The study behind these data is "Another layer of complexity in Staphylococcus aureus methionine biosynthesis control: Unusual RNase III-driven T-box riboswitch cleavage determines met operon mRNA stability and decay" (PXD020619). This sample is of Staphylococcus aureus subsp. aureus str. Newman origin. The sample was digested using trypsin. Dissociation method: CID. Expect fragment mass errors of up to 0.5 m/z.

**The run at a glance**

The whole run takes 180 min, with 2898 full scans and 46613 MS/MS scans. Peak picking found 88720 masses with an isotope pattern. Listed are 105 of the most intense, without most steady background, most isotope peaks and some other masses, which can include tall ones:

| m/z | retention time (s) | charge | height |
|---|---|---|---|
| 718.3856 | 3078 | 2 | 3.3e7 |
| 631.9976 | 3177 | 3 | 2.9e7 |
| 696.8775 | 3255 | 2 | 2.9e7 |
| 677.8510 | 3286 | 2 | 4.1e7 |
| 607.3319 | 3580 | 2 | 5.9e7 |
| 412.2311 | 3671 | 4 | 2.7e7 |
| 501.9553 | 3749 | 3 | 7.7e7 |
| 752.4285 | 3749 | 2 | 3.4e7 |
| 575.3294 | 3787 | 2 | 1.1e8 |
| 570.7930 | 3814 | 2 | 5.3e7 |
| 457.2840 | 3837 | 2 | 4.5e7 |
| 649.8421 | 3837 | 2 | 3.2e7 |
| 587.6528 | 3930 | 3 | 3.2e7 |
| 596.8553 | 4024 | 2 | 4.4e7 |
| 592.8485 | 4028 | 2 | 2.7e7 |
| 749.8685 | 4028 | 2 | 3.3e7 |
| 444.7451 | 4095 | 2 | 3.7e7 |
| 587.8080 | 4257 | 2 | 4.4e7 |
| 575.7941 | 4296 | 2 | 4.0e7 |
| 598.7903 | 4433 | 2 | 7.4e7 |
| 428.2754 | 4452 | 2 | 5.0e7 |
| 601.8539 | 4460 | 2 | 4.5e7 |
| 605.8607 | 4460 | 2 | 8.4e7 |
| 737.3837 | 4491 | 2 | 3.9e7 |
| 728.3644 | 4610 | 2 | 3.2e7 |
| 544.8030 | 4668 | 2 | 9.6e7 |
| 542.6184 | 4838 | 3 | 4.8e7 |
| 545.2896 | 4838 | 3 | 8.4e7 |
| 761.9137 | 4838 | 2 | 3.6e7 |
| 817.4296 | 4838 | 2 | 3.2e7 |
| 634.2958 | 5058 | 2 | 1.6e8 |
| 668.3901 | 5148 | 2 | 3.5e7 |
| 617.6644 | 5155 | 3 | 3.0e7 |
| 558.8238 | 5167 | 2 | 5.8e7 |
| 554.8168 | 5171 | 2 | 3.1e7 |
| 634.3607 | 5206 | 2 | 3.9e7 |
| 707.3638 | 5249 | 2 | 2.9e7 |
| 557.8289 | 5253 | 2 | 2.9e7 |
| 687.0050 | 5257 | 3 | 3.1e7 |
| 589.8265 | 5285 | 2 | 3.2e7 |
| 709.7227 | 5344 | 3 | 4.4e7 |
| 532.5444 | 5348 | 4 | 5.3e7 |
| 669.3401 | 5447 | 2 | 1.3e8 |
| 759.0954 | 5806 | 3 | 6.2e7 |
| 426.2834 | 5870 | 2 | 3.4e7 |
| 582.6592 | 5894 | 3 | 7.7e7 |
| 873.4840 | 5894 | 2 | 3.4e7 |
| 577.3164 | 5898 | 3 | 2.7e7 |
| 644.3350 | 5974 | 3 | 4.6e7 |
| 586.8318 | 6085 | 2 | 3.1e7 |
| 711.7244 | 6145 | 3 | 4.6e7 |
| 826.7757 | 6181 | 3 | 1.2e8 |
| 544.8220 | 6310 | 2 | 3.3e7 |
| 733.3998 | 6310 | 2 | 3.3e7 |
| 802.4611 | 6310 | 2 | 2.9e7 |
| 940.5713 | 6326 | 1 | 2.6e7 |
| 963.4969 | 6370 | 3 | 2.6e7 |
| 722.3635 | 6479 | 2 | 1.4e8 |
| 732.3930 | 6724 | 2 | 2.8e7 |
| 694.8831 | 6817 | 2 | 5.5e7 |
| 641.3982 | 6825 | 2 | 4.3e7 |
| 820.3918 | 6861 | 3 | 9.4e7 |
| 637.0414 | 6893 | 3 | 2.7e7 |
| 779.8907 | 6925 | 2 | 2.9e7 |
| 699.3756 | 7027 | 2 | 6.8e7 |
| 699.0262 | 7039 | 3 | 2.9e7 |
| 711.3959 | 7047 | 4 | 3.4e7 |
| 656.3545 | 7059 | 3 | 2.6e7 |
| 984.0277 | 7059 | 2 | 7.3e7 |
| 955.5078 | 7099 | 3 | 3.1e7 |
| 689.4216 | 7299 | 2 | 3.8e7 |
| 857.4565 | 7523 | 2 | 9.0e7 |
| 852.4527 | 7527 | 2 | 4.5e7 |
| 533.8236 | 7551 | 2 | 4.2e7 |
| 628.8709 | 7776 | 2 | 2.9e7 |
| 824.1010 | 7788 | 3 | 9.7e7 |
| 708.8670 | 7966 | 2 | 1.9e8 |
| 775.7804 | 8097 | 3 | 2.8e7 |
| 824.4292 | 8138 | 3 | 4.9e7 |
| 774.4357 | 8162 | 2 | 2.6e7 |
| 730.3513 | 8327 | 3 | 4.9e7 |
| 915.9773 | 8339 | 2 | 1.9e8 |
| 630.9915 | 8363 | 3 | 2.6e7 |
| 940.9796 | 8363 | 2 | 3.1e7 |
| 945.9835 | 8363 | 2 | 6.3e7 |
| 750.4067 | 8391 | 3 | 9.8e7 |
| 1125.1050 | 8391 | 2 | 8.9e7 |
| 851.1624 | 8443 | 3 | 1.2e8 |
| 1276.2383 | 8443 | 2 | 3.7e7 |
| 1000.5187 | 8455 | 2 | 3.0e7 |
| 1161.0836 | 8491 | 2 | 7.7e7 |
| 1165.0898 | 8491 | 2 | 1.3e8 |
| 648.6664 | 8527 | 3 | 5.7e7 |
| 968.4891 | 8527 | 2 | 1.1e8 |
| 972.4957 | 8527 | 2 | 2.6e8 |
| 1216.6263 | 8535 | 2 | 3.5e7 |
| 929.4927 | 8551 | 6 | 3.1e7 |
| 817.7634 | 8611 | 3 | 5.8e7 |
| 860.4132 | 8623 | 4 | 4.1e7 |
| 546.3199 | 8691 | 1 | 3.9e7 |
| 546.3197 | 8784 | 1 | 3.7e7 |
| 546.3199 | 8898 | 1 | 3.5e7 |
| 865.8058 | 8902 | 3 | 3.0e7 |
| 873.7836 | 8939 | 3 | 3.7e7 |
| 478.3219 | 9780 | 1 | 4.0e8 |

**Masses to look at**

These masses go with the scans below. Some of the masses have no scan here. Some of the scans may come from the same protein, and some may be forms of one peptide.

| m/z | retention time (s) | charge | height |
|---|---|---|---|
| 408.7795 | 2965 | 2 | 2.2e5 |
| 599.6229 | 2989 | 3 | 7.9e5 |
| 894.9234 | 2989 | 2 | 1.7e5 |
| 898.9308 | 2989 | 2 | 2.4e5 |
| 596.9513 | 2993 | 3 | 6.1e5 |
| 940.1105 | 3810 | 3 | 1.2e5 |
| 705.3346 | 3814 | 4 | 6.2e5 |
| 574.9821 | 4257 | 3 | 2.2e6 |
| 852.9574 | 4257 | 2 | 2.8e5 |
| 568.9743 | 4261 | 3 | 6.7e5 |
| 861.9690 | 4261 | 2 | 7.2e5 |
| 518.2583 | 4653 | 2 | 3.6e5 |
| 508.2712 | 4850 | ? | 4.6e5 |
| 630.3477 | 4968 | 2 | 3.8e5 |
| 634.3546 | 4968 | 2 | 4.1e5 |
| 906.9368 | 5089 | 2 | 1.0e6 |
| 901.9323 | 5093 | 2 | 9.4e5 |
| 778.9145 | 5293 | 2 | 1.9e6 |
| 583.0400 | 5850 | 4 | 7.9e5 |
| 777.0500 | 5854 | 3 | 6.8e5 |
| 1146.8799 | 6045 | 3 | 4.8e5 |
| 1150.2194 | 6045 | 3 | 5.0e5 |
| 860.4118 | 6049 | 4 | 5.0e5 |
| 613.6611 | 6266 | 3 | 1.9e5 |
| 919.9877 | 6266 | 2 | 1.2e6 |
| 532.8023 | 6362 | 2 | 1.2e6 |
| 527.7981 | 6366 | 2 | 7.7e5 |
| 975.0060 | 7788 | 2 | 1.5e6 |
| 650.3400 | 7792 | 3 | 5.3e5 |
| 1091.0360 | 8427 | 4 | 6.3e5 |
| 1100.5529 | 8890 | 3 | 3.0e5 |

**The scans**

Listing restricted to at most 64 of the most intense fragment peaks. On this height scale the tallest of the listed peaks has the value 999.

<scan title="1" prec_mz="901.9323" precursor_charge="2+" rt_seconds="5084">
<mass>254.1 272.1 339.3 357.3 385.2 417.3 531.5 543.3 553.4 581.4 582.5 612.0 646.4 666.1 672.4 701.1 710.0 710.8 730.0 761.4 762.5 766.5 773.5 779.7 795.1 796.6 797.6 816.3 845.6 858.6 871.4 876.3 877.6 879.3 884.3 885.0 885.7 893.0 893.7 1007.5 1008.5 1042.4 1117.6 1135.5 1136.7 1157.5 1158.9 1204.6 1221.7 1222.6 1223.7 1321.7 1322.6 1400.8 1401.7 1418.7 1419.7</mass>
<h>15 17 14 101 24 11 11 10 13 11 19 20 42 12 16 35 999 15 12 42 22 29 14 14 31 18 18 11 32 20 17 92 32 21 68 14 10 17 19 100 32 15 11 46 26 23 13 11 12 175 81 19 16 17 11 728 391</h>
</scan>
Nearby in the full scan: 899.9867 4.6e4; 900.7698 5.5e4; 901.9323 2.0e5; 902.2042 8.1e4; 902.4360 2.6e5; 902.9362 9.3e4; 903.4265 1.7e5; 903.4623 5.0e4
Annotated peaks: {"a(4)": 357.3, "b(4)": 385.2, "y(3)": 417.3, "y(10)(2+)": 612.0, "y(5)": 646.4, "y(12)-H2O(2+)": 701.1, "y(12)(2+)": 710.0, "y(6)": 761.4, "y(6) isotope": 762.5, "y(13)(2+)": 766.5, "y(14)(2+)": 795.1, "y(15)(2+)": 845.6, "y(7)": 876.3, "y(8)": 1007.5, "y(8) isotope": 1008.5, "y(9)": 1135.5, "y(9) isotope": 1136.7, "b(11)": 1157.5, "y(10)": 1222.6, "y(10) isotope": 1223.7, "y(12)": 1418.7, "y(12) isotope": 1419.7}
ID: LTGIPVSQMDDNDIER, probability 99%

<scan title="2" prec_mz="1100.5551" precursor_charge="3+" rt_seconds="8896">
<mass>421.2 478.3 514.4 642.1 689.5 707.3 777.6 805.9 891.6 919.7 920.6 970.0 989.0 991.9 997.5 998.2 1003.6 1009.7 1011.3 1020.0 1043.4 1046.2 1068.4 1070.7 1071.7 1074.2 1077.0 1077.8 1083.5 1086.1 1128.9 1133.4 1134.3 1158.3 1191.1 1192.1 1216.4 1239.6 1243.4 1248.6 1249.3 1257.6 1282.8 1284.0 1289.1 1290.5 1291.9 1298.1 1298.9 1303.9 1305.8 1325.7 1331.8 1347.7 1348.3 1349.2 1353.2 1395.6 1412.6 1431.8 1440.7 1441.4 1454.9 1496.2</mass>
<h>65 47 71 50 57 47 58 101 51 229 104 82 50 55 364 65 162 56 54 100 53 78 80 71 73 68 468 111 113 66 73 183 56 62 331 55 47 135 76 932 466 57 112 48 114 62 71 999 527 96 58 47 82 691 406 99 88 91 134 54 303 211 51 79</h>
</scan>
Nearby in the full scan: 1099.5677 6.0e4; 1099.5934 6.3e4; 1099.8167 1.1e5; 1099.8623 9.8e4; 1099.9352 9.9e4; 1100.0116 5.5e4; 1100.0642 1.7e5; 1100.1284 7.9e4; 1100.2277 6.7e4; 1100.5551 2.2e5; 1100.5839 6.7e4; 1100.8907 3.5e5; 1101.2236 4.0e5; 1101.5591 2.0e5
Annotated peaks: {"b(3)": 421.2, "b(4)": 478.3, "y(15)(2+)": 805.9, "y(17)(2+)": 919.7, "y(28)(3+)": 1003.6, "b(18)(2+)": 1009.7, "y(19)(2+)": 1020.0, "y(20)(2+)": 1077.0, "y(21)(2+)": 1133.4, "y(22)(2+)": 1191.1, "y(23)-NH3(2+) or y(23)-H2O(2+)": 1239.6, "y(23)(2+)": 1248.6, "y(12)": 1282.8, "y(24)-H2O(2+) or y(24)-NH3(2+)": 1289.1, "y(24)(2+)": 1298.1, "y(25)(2+)": 1347.7, "y(27)(2+)": 1440.7}
ID: YEQGEVVDDINTVIDDLVSDHIATGELLVK, probability 90%

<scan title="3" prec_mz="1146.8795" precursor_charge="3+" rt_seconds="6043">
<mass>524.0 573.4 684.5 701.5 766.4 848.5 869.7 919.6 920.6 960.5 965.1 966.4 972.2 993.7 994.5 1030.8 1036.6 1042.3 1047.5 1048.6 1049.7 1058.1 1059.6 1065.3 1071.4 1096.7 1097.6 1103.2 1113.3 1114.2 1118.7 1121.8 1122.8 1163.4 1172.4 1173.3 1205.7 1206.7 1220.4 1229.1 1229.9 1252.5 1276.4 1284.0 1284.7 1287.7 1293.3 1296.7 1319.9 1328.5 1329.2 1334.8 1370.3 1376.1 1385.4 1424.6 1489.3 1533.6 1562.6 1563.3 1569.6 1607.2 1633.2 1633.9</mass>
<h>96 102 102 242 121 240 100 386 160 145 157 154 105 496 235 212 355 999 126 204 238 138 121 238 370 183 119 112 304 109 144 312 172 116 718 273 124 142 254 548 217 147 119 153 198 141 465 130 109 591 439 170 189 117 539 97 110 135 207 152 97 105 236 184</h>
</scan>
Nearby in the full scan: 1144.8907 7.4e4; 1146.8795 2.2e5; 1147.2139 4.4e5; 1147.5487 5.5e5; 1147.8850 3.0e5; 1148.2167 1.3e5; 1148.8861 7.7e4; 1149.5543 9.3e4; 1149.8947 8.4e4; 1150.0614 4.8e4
Annotated peaks: {"y(5)": 573.4, "y(6)-NH3": 684.5, "y(6)": 701.5, "b(7)-H2O": 766.4, "y(7)": 848.5, "y(8)": 919.6, "y(8) isotope": 920.6, "y(18)(2+)": 965.1, "y(19)(2+)": 993.7, "y(29)(3+)": 1042.3, "y(9)": 1047.5, "b(10)": 1096.7, "b(10) isotope": 1097.6, "y(10)": 1118.7, "y(21)(2+)": 1121.8, "y(22)(2+)": 1172.4, "y(11)": 1205.7, "y(23)(2+)": 1229.1, "y(25)(2+)": 1328.5, "b(29)(2+) or y(14)": 1533.6, "y(29)(2+)": 1562.6, "b(31)(2+)": 1633.2}
ID: EVSPEELAQLTQQGGNHSAEQSAQAFQQAAQR, probability 99%

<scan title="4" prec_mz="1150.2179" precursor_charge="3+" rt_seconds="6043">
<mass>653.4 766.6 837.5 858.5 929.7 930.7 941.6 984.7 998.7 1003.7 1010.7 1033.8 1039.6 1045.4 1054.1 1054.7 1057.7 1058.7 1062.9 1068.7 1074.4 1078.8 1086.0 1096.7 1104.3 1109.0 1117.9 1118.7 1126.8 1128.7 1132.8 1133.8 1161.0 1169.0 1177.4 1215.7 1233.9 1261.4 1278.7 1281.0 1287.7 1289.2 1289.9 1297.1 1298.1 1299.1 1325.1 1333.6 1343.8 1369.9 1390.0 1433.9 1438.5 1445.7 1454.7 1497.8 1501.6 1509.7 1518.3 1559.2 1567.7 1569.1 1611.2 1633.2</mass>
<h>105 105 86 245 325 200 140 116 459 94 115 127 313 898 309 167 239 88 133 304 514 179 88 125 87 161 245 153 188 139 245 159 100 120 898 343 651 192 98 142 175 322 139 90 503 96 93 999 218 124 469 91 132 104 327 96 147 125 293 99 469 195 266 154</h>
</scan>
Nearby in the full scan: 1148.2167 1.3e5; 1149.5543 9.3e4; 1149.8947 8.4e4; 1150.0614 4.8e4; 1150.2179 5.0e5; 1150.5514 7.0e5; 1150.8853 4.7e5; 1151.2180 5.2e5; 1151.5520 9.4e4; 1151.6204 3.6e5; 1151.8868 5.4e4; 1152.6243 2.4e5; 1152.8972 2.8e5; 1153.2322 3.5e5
Compared with scan 3, this peptide measures about 10.02 Da heavier. The peaks in common include scan 3's b(10) and b(31)(2+). Moved by the same mass: scan 3's y(7) to 858.5, y(8) to 929.7, y(9) to 1057.7, y(10) to 1128.7, y(11) to 1215.7.
Annotated peaks: {"b(6)-H2O": 653.4, "b(8)-H2O": 837.5, "y(7)": 858.5, "y(8)": 929.7, "y(8) isotope": 930.7, "y(17)(2+)": 941.6, "y(19)(2+)": 998.7, "y(9)-H2O or y(29)-H2O(3+)": 1039.6, "y(29)(3+)": 1045.4, "y(9)": 1057.7, "y(9) isotope": 1058.7, "y(20)(2+)": 1062.9, "y(30)(3+)": 1074.4, "b(10)": 1096.7, "b(21)(2+) or y(21)-H2O(2+)": 1117.9, "y(21)(2+)": 1126.8, "y(10)": 1128.7, "y(22)(2+)": 1177.4, "y(11)": 1215.7, "y(23)(2+)": 1233.9, "y(24)(2+)": 1298.1, "y(25)(2+)": 1333.6, "y(12)": 1343.8, "b(26)(2+)": 1369.9, "y(26)(2+)": 1390.0, "b(27)(2+)": 1433.9, "b(28)(2+)": 1497.8, "y(29)(2+)": 1567.7, "b(30)(2+)": 1569.1, "b(31)(2+)": 1633.2}
ID: EVSPEELAQLTQQGGNHSAEQSAQAFQQAAQR[+10.0083], probability 99%

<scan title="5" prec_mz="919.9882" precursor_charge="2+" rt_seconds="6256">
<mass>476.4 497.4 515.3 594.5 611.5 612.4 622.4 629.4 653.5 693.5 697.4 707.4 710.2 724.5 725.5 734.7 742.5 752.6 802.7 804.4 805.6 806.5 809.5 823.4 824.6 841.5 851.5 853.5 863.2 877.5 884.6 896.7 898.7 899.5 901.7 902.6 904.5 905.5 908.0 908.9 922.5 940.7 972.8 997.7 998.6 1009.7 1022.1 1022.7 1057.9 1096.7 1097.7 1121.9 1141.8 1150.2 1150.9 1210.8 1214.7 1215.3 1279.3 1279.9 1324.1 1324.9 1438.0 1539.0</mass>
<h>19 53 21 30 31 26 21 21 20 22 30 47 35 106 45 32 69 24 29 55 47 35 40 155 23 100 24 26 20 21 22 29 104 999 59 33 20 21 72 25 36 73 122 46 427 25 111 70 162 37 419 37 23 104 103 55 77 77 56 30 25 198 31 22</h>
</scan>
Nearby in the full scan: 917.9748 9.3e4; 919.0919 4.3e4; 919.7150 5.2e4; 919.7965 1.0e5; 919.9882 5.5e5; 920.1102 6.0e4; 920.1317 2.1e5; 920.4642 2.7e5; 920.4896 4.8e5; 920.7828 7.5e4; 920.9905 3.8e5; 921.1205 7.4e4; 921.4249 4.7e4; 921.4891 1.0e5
Annotated peaks: {"y(4)": 476.4, "b(6)-H2O": 497.4, "b(6)": 515.3, "b(7)-H2O": 611.5, "y(5)-NH3": 622.4, "b(7)": 629.4, "b(8)-H2O": 724.5, "b(8)": 742.5, "b(9)-H2O": 823.4, "b(9)": 841.5, "y(16)(2+)": 884.6, "y(7)": 899.5, "b(10)": 940.7, "y(8)": 998.6, "a(11)": 1009.7, "y(9)": 1097.7, "y(10)": 1210.8, "y(11)": 1324.9, "y(12)": 1438.0, "y(13)": 1539.0}
ID: ASAATINIVVPYYGYAR[+10.0083], probability 99%

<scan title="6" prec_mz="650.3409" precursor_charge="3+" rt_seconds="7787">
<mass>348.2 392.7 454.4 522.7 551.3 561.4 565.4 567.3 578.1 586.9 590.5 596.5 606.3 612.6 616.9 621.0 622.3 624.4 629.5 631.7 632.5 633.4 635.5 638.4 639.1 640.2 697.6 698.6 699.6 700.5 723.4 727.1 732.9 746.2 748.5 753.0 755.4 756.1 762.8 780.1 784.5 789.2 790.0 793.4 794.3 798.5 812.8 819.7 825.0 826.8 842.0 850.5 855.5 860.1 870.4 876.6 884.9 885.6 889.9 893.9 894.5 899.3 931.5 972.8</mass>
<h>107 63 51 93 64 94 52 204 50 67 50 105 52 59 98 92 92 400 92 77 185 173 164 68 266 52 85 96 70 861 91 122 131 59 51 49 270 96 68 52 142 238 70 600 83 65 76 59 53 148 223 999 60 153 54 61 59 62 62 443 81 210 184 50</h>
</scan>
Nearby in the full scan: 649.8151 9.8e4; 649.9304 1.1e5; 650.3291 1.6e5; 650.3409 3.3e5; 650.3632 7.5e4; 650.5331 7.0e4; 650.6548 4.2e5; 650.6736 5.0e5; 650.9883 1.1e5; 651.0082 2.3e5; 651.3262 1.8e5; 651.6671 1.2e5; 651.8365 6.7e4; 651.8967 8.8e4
Annotated peaks: {"y(4)": 454.4, "y(5)": 567.3, "y(6)": 624.4, "y(13)(2+)": 697.6, "y(7)": 723.4, "y(14)(2+)": 732.9, "b(15)(2+)": 748.5, "y(16)(2+)": 825.0}
ID: GNEALAQEVADQVGIELGK[+8.0142], probability 90%

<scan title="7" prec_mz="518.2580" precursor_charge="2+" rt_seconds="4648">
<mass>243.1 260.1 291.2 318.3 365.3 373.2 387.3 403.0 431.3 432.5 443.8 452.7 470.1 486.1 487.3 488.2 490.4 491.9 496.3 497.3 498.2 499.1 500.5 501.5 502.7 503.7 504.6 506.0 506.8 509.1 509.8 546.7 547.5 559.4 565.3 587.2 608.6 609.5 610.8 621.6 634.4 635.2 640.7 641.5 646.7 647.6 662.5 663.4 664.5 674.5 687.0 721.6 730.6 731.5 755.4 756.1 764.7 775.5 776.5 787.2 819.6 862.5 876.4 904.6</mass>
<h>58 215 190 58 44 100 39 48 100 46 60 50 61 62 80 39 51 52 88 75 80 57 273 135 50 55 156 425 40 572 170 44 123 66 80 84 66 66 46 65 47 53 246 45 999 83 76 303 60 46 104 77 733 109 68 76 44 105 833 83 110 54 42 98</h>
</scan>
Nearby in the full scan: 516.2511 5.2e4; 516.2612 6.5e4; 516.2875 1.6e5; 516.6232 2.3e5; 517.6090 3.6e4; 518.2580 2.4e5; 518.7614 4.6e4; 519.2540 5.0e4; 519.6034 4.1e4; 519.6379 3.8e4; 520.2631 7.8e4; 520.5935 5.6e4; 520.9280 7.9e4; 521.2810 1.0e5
Annotated peaks: {"b(2)-NH3": 243.1, "b(2)": 260.1, "b(3)": 373.2, "y(3)": 387.3, "precursor-H2O(2+)": 509.1, "y(5)": 663.4, "y(5) isotope": 664.5, "y(6)": 776.5, "y(7)": 904.6}
ID: MQLFETMK[+8.0142], probability 95%

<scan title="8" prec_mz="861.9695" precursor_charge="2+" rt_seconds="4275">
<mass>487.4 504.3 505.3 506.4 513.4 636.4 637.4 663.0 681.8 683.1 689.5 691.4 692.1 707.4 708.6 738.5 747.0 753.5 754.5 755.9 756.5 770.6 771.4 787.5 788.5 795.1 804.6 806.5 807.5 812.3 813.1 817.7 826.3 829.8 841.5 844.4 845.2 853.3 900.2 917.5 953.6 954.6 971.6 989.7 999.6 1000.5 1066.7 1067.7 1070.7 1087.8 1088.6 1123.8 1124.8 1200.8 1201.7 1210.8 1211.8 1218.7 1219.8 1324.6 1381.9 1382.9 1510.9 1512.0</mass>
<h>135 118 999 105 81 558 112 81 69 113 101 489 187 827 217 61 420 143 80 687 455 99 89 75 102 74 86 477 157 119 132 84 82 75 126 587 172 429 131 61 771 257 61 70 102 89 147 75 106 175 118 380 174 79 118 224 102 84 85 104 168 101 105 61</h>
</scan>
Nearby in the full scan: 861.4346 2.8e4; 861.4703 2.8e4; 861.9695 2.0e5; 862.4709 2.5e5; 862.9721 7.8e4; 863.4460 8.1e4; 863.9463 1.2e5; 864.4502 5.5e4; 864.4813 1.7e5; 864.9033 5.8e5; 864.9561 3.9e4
Annotated peaks: {"y(4)-H2O": 487.4, "y(4)": 505.3, "y(4) isotope": 506.4, "b(5)": 513.4, "y(5)": 636.4, "y(5) isotope": 637.4, "y(12)(2+)": 663.0, "y(6)-H2O": 689.5, "y(13)(2+)": 691.4, "y(6)": 707.4, "y(6) isotope": 708.6, "b(8)-NH3": 753.5, "b(8)-NH3 isotope": 754.5, "y(14)(2+)": 755.9, "b(8)": 770.6, "y(7)": 806.5, "y(7) isotope": 807.5, "precursor-H2O(2+)": 853.3, "b(9)": 917.5, "y(8)": 953.6, "y(8) isotope": 954.6, "b(10)-NH3": 999.6, "y(9)": 1066.7, "y(9) isotope": 1067.7, "b(11)-NH3": 1070.7, "b(11)": 1087.8, "b(11) isotope": 1088.6, "y(10)": 1123.8, "y(10) isotope": 1124.8, "b(12)-H2O": 1200.8, "b(12)-NH3": 1201.7, "y(11)": 1210.8, "y(11) isotope": 1211.8, "b(12)": 1218.7, "y(13)": 1381.9, "y(13) isotope": 1382.9, "y(14)": 1510.9, "y(14) isotope": 1512.0}
ID: VIEGNSGLFVAMPSK[+8.0142]R[+10.0083], probability 99%

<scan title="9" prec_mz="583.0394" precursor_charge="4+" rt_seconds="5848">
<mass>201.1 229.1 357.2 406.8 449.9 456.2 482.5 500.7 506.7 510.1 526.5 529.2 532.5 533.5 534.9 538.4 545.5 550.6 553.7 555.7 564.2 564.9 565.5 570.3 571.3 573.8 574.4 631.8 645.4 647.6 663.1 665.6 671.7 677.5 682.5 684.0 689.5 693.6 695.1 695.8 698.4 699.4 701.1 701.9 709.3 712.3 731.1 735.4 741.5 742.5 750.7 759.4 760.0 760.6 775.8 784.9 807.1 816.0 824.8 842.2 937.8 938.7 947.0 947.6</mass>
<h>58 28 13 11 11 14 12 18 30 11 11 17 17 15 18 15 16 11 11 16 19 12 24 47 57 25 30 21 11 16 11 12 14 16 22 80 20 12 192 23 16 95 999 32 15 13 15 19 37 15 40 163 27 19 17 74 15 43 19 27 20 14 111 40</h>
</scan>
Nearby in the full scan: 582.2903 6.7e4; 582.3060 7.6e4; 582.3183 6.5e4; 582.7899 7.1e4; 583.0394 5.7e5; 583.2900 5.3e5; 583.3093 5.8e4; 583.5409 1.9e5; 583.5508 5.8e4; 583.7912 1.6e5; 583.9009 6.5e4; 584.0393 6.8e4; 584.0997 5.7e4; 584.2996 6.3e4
Annotated peaks: {"a(2)": 201.1, "b(2)": 229.1, "y(5)": 571.3, "y(16)(3+)": 631.8, "y(11)(2+)": 684.0, "b(12)(2+)": 695.1, "y(6)": 699.4, "y(18)(3+)": 701.1, "y(12)(2+)": 741.5, "b(13)(2+)": 759.4, "y(13)(2+)": 784.9, "b(14)(2+)": 816.0, "y(14)(2+)": 842.2, "y(16)(2+)": 947.0}
ID: DIAHPINSDMR[+10.0083]QEIQDAVMK[+8.0142], probability 99%

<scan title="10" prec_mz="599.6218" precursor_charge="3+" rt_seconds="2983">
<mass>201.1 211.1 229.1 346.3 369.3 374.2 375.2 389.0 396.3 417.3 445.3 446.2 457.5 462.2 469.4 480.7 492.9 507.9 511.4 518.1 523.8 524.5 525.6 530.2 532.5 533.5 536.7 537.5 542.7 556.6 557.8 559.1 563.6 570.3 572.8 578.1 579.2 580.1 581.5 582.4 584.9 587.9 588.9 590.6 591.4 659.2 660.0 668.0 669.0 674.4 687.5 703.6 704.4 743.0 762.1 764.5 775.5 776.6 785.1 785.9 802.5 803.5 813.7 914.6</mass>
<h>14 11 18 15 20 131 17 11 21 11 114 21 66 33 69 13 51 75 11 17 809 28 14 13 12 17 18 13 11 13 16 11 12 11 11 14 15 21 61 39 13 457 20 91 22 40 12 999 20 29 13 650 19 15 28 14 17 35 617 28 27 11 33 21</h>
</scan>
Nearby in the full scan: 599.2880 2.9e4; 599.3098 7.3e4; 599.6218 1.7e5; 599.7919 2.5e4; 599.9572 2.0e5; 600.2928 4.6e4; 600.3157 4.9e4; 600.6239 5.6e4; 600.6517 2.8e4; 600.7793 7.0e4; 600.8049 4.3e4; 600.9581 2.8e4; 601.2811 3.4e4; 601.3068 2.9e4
Annotated peaks: {"b(3)-H2O": 374.2, "b(3)-H2O isotope": 375.2, "b(4)-H2O": 445.3, "b(4)-H2O isotope": 446.2, "y(9)(2+)": 457.5, "y(13)(3+)": 469.4, "y(10)(2+)": 507.9, "y(14)(3+)": 523.8, "y(11)(2+)": 587.9, "y(12)(2+)": 668.0, "y(13)(2+)": 703.6, "y(8)": 776.6, "y(14)(2+)": 785.1}
ID: EVYAC[+57.0215]C[+57.0215]THPVLSGPAK[+8.0142], probability 99%

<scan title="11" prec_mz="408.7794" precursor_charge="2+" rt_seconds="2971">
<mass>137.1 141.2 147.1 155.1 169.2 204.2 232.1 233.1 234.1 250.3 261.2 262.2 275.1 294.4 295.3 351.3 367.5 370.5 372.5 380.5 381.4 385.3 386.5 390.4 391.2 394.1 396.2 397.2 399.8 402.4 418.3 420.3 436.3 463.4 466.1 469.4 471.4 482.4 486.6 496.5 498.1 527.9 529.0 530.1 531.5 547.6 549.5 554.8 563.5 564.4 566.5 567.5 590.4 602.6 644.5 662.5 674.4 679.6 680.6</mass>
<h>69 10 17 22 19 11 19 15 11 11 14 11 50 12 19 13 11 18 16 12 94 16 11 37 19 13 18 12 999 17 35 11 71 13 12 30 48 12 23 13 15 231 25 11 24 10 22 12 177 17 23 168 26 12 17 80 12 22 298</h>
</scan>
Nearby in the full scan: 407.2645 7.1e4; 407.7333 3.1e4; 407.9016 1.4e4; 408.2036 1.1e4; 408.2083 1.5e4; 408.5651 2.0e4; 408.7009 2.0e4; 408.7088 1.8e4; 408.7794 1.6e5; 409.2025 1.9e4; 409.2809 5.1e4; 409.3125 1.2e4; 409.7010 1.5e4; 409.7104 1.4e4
Annotated peaks: {"y(1)": 155.1, "y(3)": 381.4, "precursor-H2O(2+)": 399.8, "b(4)-H2O": 418.3, "b(4)": 436.3, "b(5)-H2O": 531.5, "y(5)": 567.5, "y(6)": 680.6}
ID: K[+8.0142]LADILK[+8.0142], probability 99%

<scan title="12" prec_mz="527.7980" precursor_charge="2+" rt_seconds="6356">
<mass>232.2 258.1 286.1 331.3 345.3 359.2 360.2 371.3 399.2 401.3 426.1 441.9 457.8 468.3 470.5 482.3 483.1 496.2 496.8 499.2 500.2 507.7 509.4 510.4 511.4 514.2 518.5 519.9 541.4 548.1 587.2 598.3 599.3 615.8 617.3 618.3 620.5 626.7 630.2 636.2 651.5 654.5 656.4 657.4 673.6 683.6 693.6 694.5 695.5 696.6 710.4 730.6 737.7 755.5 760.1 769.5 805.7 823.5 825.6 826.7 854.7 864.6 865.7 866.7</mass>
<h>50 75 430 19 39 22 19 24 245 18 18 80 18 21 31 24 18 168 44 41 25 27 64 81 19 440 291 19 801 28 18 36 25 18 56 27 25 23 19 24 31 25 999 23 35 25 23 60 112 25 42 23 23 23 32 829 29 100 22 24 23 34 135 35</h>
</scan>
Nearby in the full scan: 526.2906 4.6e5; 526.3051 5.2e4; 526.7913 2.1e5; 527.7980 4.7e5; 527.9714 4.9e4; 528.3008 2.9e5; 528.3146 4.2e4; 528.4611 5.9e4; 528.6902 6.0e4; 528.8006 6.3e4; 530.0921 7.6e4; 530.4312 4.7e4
Annotated peaks: {"y(2)": 232.2, "a(3)": 258.1, "b(3)": 286.1, "y(3)": 345.3, "a(4)": 371.3, "b(4)": 399.2, "y(8)(2+)": 441.9, "b(5)-H2O": 496.2, "b(5)": 514.2, "precursor-H2O(2+)": 518.5, "y(5)": 541.4, "y(6)": 656.4, "y(6) isotope": 657.4, "b(7)": 710.4, "y(7)": 769.5, "b(8)": 823.5, "y(8)-H2O": 864.6}
ID: DGLLDPVIGR, probability 99%

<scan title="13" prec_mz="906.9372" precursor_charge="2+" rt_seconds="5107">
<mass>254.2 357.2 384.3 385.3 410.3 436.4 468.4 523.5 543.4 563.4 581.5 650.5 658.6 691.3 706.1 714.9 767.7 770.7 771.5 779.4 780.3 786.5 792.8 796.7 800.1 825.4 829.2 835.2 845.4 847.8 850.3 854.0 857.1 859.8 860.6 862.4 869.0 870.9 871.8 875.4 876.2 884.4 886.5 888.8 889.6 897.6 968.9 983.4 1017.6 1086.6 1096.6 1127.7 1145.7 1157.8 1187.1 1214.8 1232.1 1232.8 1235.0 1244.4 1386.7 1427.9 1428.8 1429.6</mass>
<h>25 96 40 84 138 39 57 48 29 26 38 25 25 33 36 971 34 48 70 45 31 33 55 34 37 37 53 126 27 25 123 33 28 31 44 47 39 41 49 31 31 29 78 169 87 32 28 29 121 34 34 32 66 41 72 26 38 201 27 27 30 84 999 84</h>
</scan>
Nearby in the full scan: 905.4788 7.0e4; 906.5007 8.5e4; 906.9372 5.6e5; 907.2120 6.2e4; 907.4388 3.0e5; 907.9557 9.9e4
Relative to scan 1, the neutral mass is about 10.01 Da heavier. The peaks in common include scan 1's b(4) and b(11). Moved by the same mass: scan 1's y(6) to 771.5, y(7) to 886.5, y(8) to 1017.6, y(9) to 1145.7, y(10) to 1232.8.
Annotated peaks: {"b(4)": 385.3, "y(3)-NH3": 410.3, "b(6)": 581.5, "b(7)-H2O": 650.5, "y(12)(2+)": 714.9, "y(6)": 771.5, "b(8)": 796.7, "y(14)(2+)": 800.1, "y(15)(2+)": 850.3, "y(7)": 886.5, "y(8)": 1017.6, "y(9)-H2O": 1127.7, "y(9)": 1145.7, "b(11)": 1157.8, "y(10)": 1232.8, "b(13)": 1386.7, "y(12)": 1428.8, "y(12) isotope": 1429.6}
ID: LTGIPVSQMDDNDIER[+10.0083], probability 99%

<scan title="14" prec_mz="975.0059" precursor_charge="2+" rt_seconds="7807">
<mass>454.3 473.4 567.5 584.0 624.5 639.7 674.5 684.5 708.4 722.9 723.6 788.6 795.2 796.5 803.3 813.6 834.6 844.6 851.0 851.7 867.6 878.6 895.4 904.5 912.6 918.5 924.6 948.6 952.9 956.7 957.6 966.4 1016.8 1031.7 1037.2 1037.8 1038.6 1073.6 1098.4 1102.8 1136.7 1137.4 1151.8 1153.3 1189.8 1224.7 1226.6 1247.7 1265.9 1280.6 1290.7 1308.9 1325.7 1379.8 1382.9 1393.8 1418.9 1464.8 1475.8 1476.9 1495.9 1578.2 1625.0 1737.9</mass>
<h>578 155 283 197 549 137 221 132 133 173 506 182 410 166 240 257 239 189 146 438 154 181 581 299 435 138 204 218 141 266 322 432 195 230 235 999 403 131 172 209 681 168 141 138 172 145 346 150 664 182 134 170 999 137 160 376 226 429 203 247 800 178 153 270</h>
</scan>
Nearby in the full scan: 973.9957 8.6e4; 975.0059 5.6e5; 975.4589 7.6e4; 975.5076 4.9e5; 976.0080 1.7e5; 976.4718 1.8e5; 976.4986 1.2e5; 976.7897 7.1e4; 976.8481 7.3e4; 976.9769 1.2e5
The same neutral mass as scan 6, in a different charge state and at about the same time. Shared peaks include that scan's y(4), y(5), y(6) and y(7).
Annotated peaks: {"y(4)": 454.3, "y(5)": 567.5, "y(6)": 624.5, "b(7)": 684.5, "y(7)": 723.6, "b(8)-NH3": 796.5, "b(8)": 813.6, "y(8)-NH3": 834.6, "y(8)": 851.7, "b(9)": 912.6, "y(9)-H2O": 948.6, "precursor-H2O(2+)": 966.4, "y(10)": 1037.8, "y(10) isotope": 1038.6, "y(11)": 1136.7, "b(12)": 1226.6, "y(12)-H2O": 1247.7, "y(12)": 1265.9, "b(13)": 1325.7, "b(14)": 1382.9, "y(13)": 1393.8, "y(14)": 1464.8, "b(15)": 1495.9, "y(15)": 1578.2, "b(16)": 1625.0, "b(17)": 1737.9}
ID: GNEALAQEVADQVGIELGK[+8.0142], probability 99%

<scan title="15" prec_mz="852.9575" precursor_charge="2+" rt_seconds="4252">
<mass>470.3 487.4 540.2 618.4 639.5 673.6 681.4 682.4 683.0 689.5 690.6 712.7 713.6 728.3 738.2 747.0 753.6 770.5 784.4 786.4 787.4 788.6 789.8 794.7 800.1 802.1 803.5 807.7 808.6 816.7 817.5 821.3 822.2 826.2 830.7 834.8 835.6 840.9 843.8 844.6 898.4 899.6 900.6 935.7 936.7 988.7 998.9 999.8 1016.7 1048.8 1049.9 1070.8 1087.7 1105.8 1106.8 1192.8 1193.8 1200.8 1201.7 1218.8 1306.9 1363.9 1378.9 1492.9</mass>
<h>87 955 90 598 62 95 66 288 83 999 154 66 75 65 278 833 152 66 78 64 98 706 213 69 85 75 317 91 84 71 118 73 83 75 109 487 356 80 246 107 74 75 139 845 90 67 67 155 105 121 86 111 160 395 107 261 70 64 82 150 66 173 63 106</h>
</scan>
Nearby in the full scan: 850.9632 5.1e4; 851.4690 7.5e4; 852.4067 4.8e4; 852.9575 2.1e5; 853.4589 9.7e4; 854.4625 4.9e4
Against scan 8, this peptide measures about 18.02 Da lighter. Recurring here: scan 8's b(11) and b(12). Shifted by that mass: that scan's y(4) to 487.4, y(5) to 618.4, y(6) to 689.5, y(7) to 788.6, y(8) to 935.7.
Annotated peaks: {"y(4)-NH3": 470.3, "y(4)": 487.4, "y(5)": 618.4, "b(7)-H2O": 639.5, "y(13)-H2O(2+)": 673.6, "y(13)(2+)": 682.4, "y(6)": 689.5, "y(6) isotope": 690.6, "y(14)-H2O(2+)": 738.2, "y(14)(2+)": 747.0, "y(7)": 788.6, "y(15)-H2O(2+)": 794.7, "y(15)(2+)": 803.5, "b(9)-H2O": 899.6, "b(9)-NH3": 900.6, "y(8)": 935.7, "y(8) isotope": 936.7, "a(10)": 988.7, "b(10)": 1016.7, "y(9)": 1048.8, "y(9) isotope": 1049.9, "b(11)-NH3": 1070.8, "b(11)": 1087.7, "y(10)": 1105.8, "y(10) isotope": 1106.8, "y(11)": 1192.8, "y(11) isotope": 1193.8, "b(12)-H2O": 1200.8, "b(12)-NH3": 1201.7, "b(12)": 1218.8, "y(12)": 1306.9, "y(13)": 1363.9, "y(14)": 1492.9}
ID: VIEGNSGLFVAMPSKR, probability 99%

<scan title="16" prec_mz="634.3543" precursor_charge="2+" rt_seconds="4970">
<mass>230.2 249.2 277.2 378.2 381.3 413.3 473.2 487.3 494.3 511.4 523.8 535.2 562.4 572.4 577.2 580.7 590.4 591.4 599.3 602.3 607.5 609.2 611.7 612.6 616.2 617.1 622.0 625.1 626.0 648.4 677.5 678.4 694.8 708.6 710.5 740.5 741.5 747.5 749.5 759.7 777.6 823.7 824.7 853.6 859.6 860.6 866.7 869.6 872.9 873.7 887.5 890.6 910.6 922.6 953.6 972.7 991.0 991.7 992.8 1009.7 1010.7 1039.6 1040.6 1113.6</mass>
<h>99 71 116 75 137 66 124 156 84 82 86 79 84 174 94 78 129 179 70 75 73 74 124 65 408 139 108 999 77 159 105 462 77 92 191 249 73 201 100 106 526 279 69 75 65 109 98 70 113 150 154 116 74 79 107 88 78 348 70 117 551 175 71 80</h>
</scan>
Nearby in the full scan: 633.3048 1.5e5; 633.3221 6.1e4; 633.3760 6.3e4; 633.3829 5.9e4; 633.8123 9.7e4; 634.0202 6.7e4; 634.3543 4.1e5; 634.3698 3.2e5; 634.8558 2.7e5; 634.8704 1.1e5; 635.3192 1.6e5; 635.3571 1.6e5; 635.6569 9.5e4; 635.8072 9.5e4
Annotated peaks: {"a(2)": 249.2, "b(2)": 277.2, "b(3)": 378.2, "y(3)": 381.3, "y(4)": 494.3, "a(5)": 562.4, "b(5)-H2O": 572.4, "b(5)": 590.4, "y(5)": 591.4, "precursor-H2O(2+)": 625.1, "b(6)": 677.5, "y(6)": 678.4, "y(7)": 777.6, "a(8)": 859.6, "b(8)-H2O": 869.6, "b(8)": 887.5, "y(8)": 890.6, "y(9)": 991.7, "y(9) isotope": 992.8, "b(10)": 1113.6}
ID: FETIVSPLPEK[+8.0142], probability 99%

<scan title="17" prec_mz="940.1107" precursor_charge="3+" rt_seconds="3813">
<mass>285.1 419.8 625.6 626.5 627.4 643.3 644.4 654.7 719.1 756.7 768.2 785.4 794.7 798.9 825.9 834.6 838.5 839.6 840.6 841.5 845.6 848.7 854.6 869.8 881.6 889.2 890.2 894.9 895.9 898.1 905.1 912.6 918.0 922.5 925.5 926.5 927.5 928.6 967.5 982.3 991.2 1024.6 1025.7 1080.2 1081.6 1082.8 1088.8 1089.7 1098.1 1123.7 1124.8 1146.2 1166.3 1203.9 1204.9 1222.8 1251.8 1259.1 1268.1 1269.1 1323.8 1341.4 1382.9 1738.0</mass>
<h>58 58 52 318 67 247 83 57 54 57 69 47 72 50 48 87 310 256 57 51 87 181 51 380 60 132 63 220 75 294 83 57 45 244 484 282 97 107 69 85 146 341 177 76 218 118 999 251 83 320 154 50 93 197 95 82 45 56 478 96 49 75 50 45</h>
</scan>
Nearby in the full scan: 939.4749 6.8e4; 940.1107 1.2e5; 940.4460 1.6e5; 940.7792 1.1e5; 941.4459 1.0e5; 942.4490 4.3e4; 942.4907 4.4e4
Annotated peaks: {"b(2)": 285.1, "y(8)(2+)": 419.8, "y(6)": 626.5, "y(6) isotope": 627.4, "b(5)": 643.3, "b(5) isotope": 644.4, "b(12)(2+)": 719.1, "y(14)(2+)": 756.7, "b(13)(2+)": 798.9, "y(8)": 838.5, "y(23)(3+)": 845.6, "b(14)(2+) or b(23)(3+)": 848.7, "b(7)": 854.6, "y(16)(2+)": 869.8, "y(24)(3+)": 894.9, "b(15)(2+)": 898.1, "y(9)": 925.5, "b(8)": 967.5, "b(17)(2+)": 991.2, "y(10)": 1024.6, "y(10) isotope": 1025.7, "b(9)": 1081.6, "y(20)(2+)": 1088.8, "y(11)": 1123.7, "y(11) isotope": 1124.8, "y(21)(2+)": 1146.2, "y(22)(2+)": 1203.9, "b(22)(2+) or y(12)": 1222.8, "y(24)(2+)": 1341.4, "y(13)": 1382.9, "y(16)": 1738.0}
ID: HFKDDPNINPEEC[+57.0215]VVVSPDHGGVTR, probability 99%

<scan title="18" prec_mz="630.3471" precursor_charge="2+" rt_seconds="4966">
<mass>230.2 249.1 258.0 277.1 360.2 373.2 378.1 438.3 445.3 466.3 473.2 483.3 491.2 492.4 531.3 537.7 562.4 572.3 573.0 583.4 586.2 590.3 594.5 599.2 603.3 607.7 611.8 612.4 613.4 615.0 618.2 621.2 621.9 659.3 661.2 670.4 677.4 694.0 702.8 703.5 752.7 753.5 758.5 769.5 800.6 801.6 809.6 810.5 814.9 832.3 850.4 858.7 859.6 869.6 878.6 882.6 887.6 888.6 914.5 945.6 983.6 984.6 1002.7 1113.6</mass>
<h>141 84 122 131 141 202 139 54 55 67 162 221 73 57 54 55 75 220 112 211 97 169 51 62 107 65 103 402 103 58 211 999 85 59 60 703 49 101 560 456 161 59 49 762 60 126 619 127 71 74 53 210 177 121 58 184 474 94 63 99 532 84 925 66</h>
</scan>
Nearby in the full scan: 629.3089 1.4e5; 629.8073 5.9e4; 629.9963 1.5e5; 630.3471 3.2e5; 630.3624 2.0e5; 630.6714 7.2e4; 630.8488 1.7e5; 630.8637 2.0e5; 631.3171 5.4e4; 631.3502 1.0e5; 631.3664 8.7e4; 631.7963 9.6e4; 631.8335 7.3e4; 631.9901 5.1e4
Compared with scan 16, this peptide measures about 8.01 Da lighter. Recurring here: that scan's b(2), b(3), b(5), b(6), b(8) and b(10). Moved by the same mass: scan 16's y(3) to 373.2, y(5) to 583.4, y(6) to 670.4, y(7) to 769.5, y(8) to 882.6.
Annotated peaks: {"a(2)": 249.1, "b(2)": 277.1, "b(3)-H2O": 360.2, "y(3)": 373.2, "b(3)": 378.1, "b(4)-H2O": 473.2, "y(9)-H2O(2+)": 483.3, "b(4)": 491.2, "a(5)": 562.4, "b(5)-H2O": 572.3, "y(5)": 583.4, "b(5)": 590.3, "precursor-H2O(2+)": 621.2, "b(6)-H2O": 659.3, "y(6)": 670.4, "b(6)": 677.4, "y(7)": 769.5, "b(8)-H2O": 869.6, "y(8)": 882.6, "b(8)": 887.6, "b(8) isotope": 888.6, "y(9)": 983.6, "b(10)": 1113.6}
ID: FETIVSPLPEK, probability 99%

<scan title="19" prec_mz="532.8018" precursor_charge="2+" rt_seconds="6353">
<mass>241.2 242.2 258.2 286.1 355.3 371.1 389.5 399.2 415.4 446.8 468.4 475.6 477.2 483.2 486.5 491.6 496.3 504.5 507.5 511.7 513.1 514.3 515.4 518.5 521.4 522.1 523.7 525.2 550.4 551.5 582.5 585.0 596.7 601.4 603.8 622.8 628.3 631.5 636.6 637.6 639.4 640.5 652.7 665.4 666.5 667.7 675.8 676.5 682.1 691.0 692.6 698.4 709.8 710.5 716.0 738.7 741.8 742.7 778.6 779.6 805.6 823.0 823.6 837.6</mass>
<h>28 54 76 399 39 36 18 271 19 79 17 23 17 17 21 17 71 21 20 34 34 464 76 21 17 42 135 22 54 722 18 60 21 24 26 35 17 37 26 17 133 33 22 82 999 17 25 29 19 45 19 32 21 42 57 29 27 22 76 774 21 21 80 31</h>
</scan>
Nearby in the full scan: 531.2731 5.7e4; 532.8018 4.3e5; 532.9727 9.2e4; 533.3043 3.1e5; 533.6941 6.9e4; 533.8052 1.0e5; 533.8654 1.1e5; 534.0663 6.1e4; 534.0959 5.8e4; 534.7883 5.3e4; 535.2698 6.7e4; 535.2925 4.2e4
Compared with scan 12, this peptide measures about 10.01 Da heavier. Recurring here: scan 12's b(3), b(4), b(5), b(7) and b(8). Moved by the same mass: scan 12's y(2) to 242.2, y(3) to 355.3, y(5) to 551.5, y(6) to 666.5, y(7) to 779.6.
Annotated peaks: {"y(2)": 242.2, "a(3)": 258.2, "b(3)": 286.1, "y(3)": 355.3, "b(4)": 399.2, "b(5)-H2O": 496.3, "b(5)": 514.3, "b(5) isotope": 515.4, "precursor-H2O(2+)": 523.7, "y(5)": 551.5, "y(6)": 666.5, "b(7)": 710.5, "y(7)": 779.6, "b(8)-H2O": 805.6, "b(8)": 823.6}
ID: DGLLDPVIGR[+10.0083], probability 99%

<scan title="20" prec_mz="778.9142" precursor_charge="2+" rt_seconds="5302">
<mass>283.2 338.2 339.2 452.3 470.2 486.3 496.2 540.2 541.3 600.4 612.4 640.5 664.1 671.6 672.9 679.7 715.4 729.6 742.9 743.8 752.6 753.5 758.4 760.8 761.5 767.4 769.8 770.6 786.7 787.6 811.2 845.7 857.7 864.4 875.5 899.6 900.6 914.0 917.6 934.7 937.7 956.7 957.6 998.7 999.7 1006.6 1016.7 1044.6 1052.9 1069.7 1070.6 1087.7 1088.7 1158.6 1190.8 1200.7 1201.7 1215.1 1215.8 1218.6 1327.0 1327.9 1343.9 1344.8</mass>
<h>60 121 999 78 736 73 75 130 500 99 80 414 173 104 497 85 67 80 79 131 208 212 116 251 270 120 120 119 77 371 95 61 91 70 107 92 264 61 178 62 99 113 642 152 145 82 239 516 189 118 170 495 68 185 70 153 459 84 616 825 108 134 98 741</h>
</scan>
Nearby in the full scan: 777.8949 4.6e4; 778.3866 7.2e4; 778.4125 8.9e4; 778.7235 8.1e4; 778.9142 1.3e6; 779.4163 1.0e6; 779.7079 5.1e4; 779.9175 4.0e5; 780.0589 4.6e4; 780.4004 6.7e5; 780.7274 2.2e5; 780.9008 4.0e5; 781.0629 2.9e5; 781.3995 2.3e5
Against scan 15, this peptide measures about 148.09 Da lighter. Recurring here: scan 15's b(10), b(11) and b(12). Shifted by that mass: scan 15's y(4) to 339.2 (y(3) here), y(5) to 470.2 (y(4) here), y(6) to 541.3 (y(5) here), y(7) to 640.5 (y(6) here), y(8) to 787.6 (y(7) here).
Annotated peaks: {"y(3)": 339.2, "y(4)-H2O": 452.3, "y(4)": 470.2, "b(5)-NH3": 496.2, "y(5)": 541.3, "b(6)": 600.4, "y(6)": 640.5, "y(13)(2+)": 672.9, "y(14)(2+)": 729.6, "b(8)-NH3": 753.5, "precursor-H2O(2+)": 769.8, "y(7)": 787.6, "y(8)": 900.6, "b(9)": 917.6, "y(9)": 957.6, "b(10)-H2O": 998.7, "b(10)": 1016.7, "y(10)": 1044.6, "b(11)-H2O": 1069.7, "b(11)-NH3": 1070.6, "b(11)": 1087.7, "b(11) isotope": 1088.7, "y(11)": 1158.6, "a(12)": 1190.8, "b(12)-H2O": 1200.7, "b(12)-NH3": 1201.7, "y(12)": 1215.8, "b(12)": 1218.6, "y(13)": 1344.8}
ID: VIEGNSGLFVAMPSK[+8.0142], probability 99%

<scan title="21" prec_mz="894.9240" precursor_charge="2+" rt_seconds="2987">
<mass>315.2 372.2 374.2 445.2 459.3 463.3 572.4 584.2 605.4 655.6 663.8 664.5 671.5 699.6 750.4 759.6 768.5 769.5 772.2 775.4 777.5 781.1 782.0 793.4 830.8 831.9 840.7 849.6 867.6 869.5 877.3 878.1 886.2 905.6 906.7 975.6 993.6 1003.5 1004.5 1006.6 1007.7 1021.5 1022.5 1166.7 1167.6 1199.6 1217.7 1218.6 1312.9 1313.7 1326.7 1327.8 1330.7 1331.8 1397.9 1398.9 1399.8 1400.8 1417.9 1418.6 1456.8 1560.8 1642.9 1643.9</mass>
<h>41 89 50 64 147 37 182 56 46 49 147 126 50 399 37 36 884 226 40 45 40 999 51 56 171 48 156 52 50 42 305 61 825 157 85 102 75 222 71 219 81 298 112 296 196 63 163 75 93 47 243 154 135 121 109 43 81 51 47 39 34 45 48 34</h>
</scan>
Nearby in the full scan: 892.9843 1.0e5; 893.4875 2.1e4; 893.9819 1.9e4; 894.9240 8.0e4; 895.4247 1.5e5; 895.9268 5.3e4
Compared with scan 10, this peptide measures about 8.01 Da lighter. Shifted by that mass, divided by the ion's charge: that scan's y(8) to 768.5, y(12)(2+) to 663.8, y(13)(2+) to 699.6, y(14)(2+) to 781.1.
Annotated peaks: {"y(3)": 315.2, "y(4)": 372.2, "b(3)-H2O": 374.2, "b(4)-H2O": 445.2, "y(5)": 459.3, "b(4)": 463.3, "y(6)": 572.4, "b(5)-H2O": 605.4, "y(12)(2+)": 663.8, "y(7)": 671.5, "y(13)(2+)": 699.6, "y(8)-H2O": 750.4, "y(8)": 768.5, "y(8) isotope": 769.5, "y(14)(2+)": 781.1, "y(15)(2+)": 830.8, "precursor-H2O(2+)": 886.2, "y(9)": 905.6, "y(9) isotope": 906.7, "b(8)-H2O": 1003.5, "b(8)-H2O isotope": 1004.5, "y(10)": 1006.6, "y(10) isotope": 1007.7, "b(8)": 1021.5, "b(8) isotope": 1022.5, "y(11)": 1166.7, "y(11) isotope": 1167.6, "b(10)-H2O": 1199.6, "b(10)": 1217.7, "b(10) isotope": 1218.6, "y(12)": 1326.7, "y(12) isotope": 1327.8, "b(11)": 1330.7, "b(11) isotope": 1331.8, "y(13)": 1397.9, "y(13) isotope": 1398.9, "b(12)-H2O": 1399.8, "b(12)-H2O isotope": 1400.8, "b(12)": 1417.9, "b(13)-H2O": 1456.8, "y(14)": 1560.8}
ID: EVYAC[+57.0215]C[+57.0215]THPVLSGPAK, probability 99%

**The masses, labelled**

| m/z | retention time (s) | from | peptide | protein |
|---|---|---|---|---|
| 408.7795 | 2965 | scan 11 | K[+8.0142]LADILK[+8.0142] | prs |
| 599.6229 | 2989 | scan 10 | EVYAC[+57.0215]C[+57.0215]THPVLSGPAK[+8.0142] | prs |
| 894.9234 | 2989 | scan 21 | EVYAC[+57.0215]C[+57.0215]THPVLSGPAK | prs |
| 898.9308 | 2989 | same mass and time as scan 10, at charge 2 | EVYAC[+57.0215]C[+57.0215]THPVLSGPAK[+8.0142] | prs |
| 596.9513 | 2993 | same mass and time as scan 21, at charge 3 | EVYAC[+57.0215]C[+57.0215]THPVLSGPAK | prs |
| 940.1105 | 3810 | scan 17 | HFKDDPNINPEEC[+57.0215]VVVSPDHGGVTR | prs |
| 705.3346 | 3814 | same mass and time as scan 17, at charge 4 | HFKDDPNINPEEC[+57.0215]VVVSPDHGGVTR | prs |
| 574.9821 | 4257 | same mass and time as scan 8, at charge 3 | VIEGNSGLFVAMPSK[+8.0142]R[+10.0083] | spoVG |
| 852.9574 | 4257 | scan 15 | VIEGNSGLFVAMPSKR | spoVG |
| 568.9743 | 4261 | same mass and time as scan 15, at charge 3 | VIEGNSGLFVAMPSKR | spoVG |
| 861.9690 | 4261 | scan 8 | VIEGNSGLFVAMPSK[+8.0142]R[+10.0083] | spoVG |
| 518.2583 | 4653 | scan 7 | MQLFETMK[+8.0142] | pabC |
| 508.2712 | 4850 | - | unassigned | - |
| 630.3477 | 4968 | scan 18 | FETIVSPLPEK | pabC |
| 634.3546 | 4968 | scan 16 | FETIVSPLPEK[+8.0142] | pabC |
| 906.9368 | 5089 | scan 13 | LTGIPVSQMDDNDIER[+10.0083] | clpL |
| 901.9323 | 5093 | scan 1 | LTGIPVSQMDDNDIER | clpL |
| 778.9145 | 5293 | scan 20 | VIEGNSGLFVAMPSK[+8.0142] | spoVG |
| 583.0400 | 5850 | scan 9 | DIAHPINSDMR[+10.0083]QEIQDAVMK[+8.0142] | spoVG |
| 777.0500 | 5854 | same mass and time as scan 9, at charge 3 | DIAHPINSDMR[+10.0083]QEIQDAVMK[+8.0142] | spoVG |
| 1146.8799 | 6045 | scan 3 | EVSPEELAQLTQQGGNHSAEQSAQAFQQAAQR | a variant or close relative of clpL |
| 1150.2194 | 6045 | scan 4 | EVSPEELAQLTQQGGNHSAEQSAQAFQQAAQR[+10.0083] | a variant or close relative of clpL |
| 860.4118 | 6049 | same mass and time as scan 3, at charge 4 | EVSPEELAQLTQQGGNHSAEQSAQAFQQAAQR | a variant or close relative of clpL |
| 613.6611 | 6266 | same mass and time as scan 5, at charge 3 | ASAATINIVVPYYGYAR[+10.0083] | prs |
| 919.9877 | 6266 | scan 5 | ASAATINIVVPYYGYAR[+10.0083] | prs |
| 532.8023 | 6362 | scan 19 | DGLLDPVIGR[+10.0083] | clpL |
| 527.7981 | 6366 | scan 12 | DGLLDPVIGR | clpL |
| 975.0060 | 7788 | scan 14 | GNEALAQEVADQVGIELGK[+8.0142] | prs |
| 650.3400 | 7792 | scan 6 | GNEALAQEVADQVGIELGK[+8.0142] | prs |
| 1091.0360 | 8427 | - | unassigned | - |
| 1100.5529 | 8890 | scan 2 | YEQGEVVDDINTVIDDLVSDHIATGELLVK | scdA |

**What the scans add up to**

- Scans 1, 3, 4, 12, 13 and 19: 3 peptides of ATP-dependent Clp protease ATP-binding subunit ClpL (clpL, Q99R88) or of its close relatives.
- Scans 5, 6, 10, 11, 14, 17 and 21: 5 peptides of Ribose-phosphate pyrophosphokinase (prs, P65236). These scans cover residues 18-36, 87-103, 161-185, 188-194 and 251-266 of its 321 residues.
- Scans 7, 16 and 18: 2 peptides of 4-amino-4-deoxychorismate lyase (pabC, A0A0H3KBG6). These scans cover residues 1-8 and 68-78 of its 202 residues.
- Scans 8, 9, 15 and 20: 3 peptides of Putative septation protein SpoVG (spoVG, A6QEF1). These scans cover residues 36-51 and 59-78 of its 100 residues.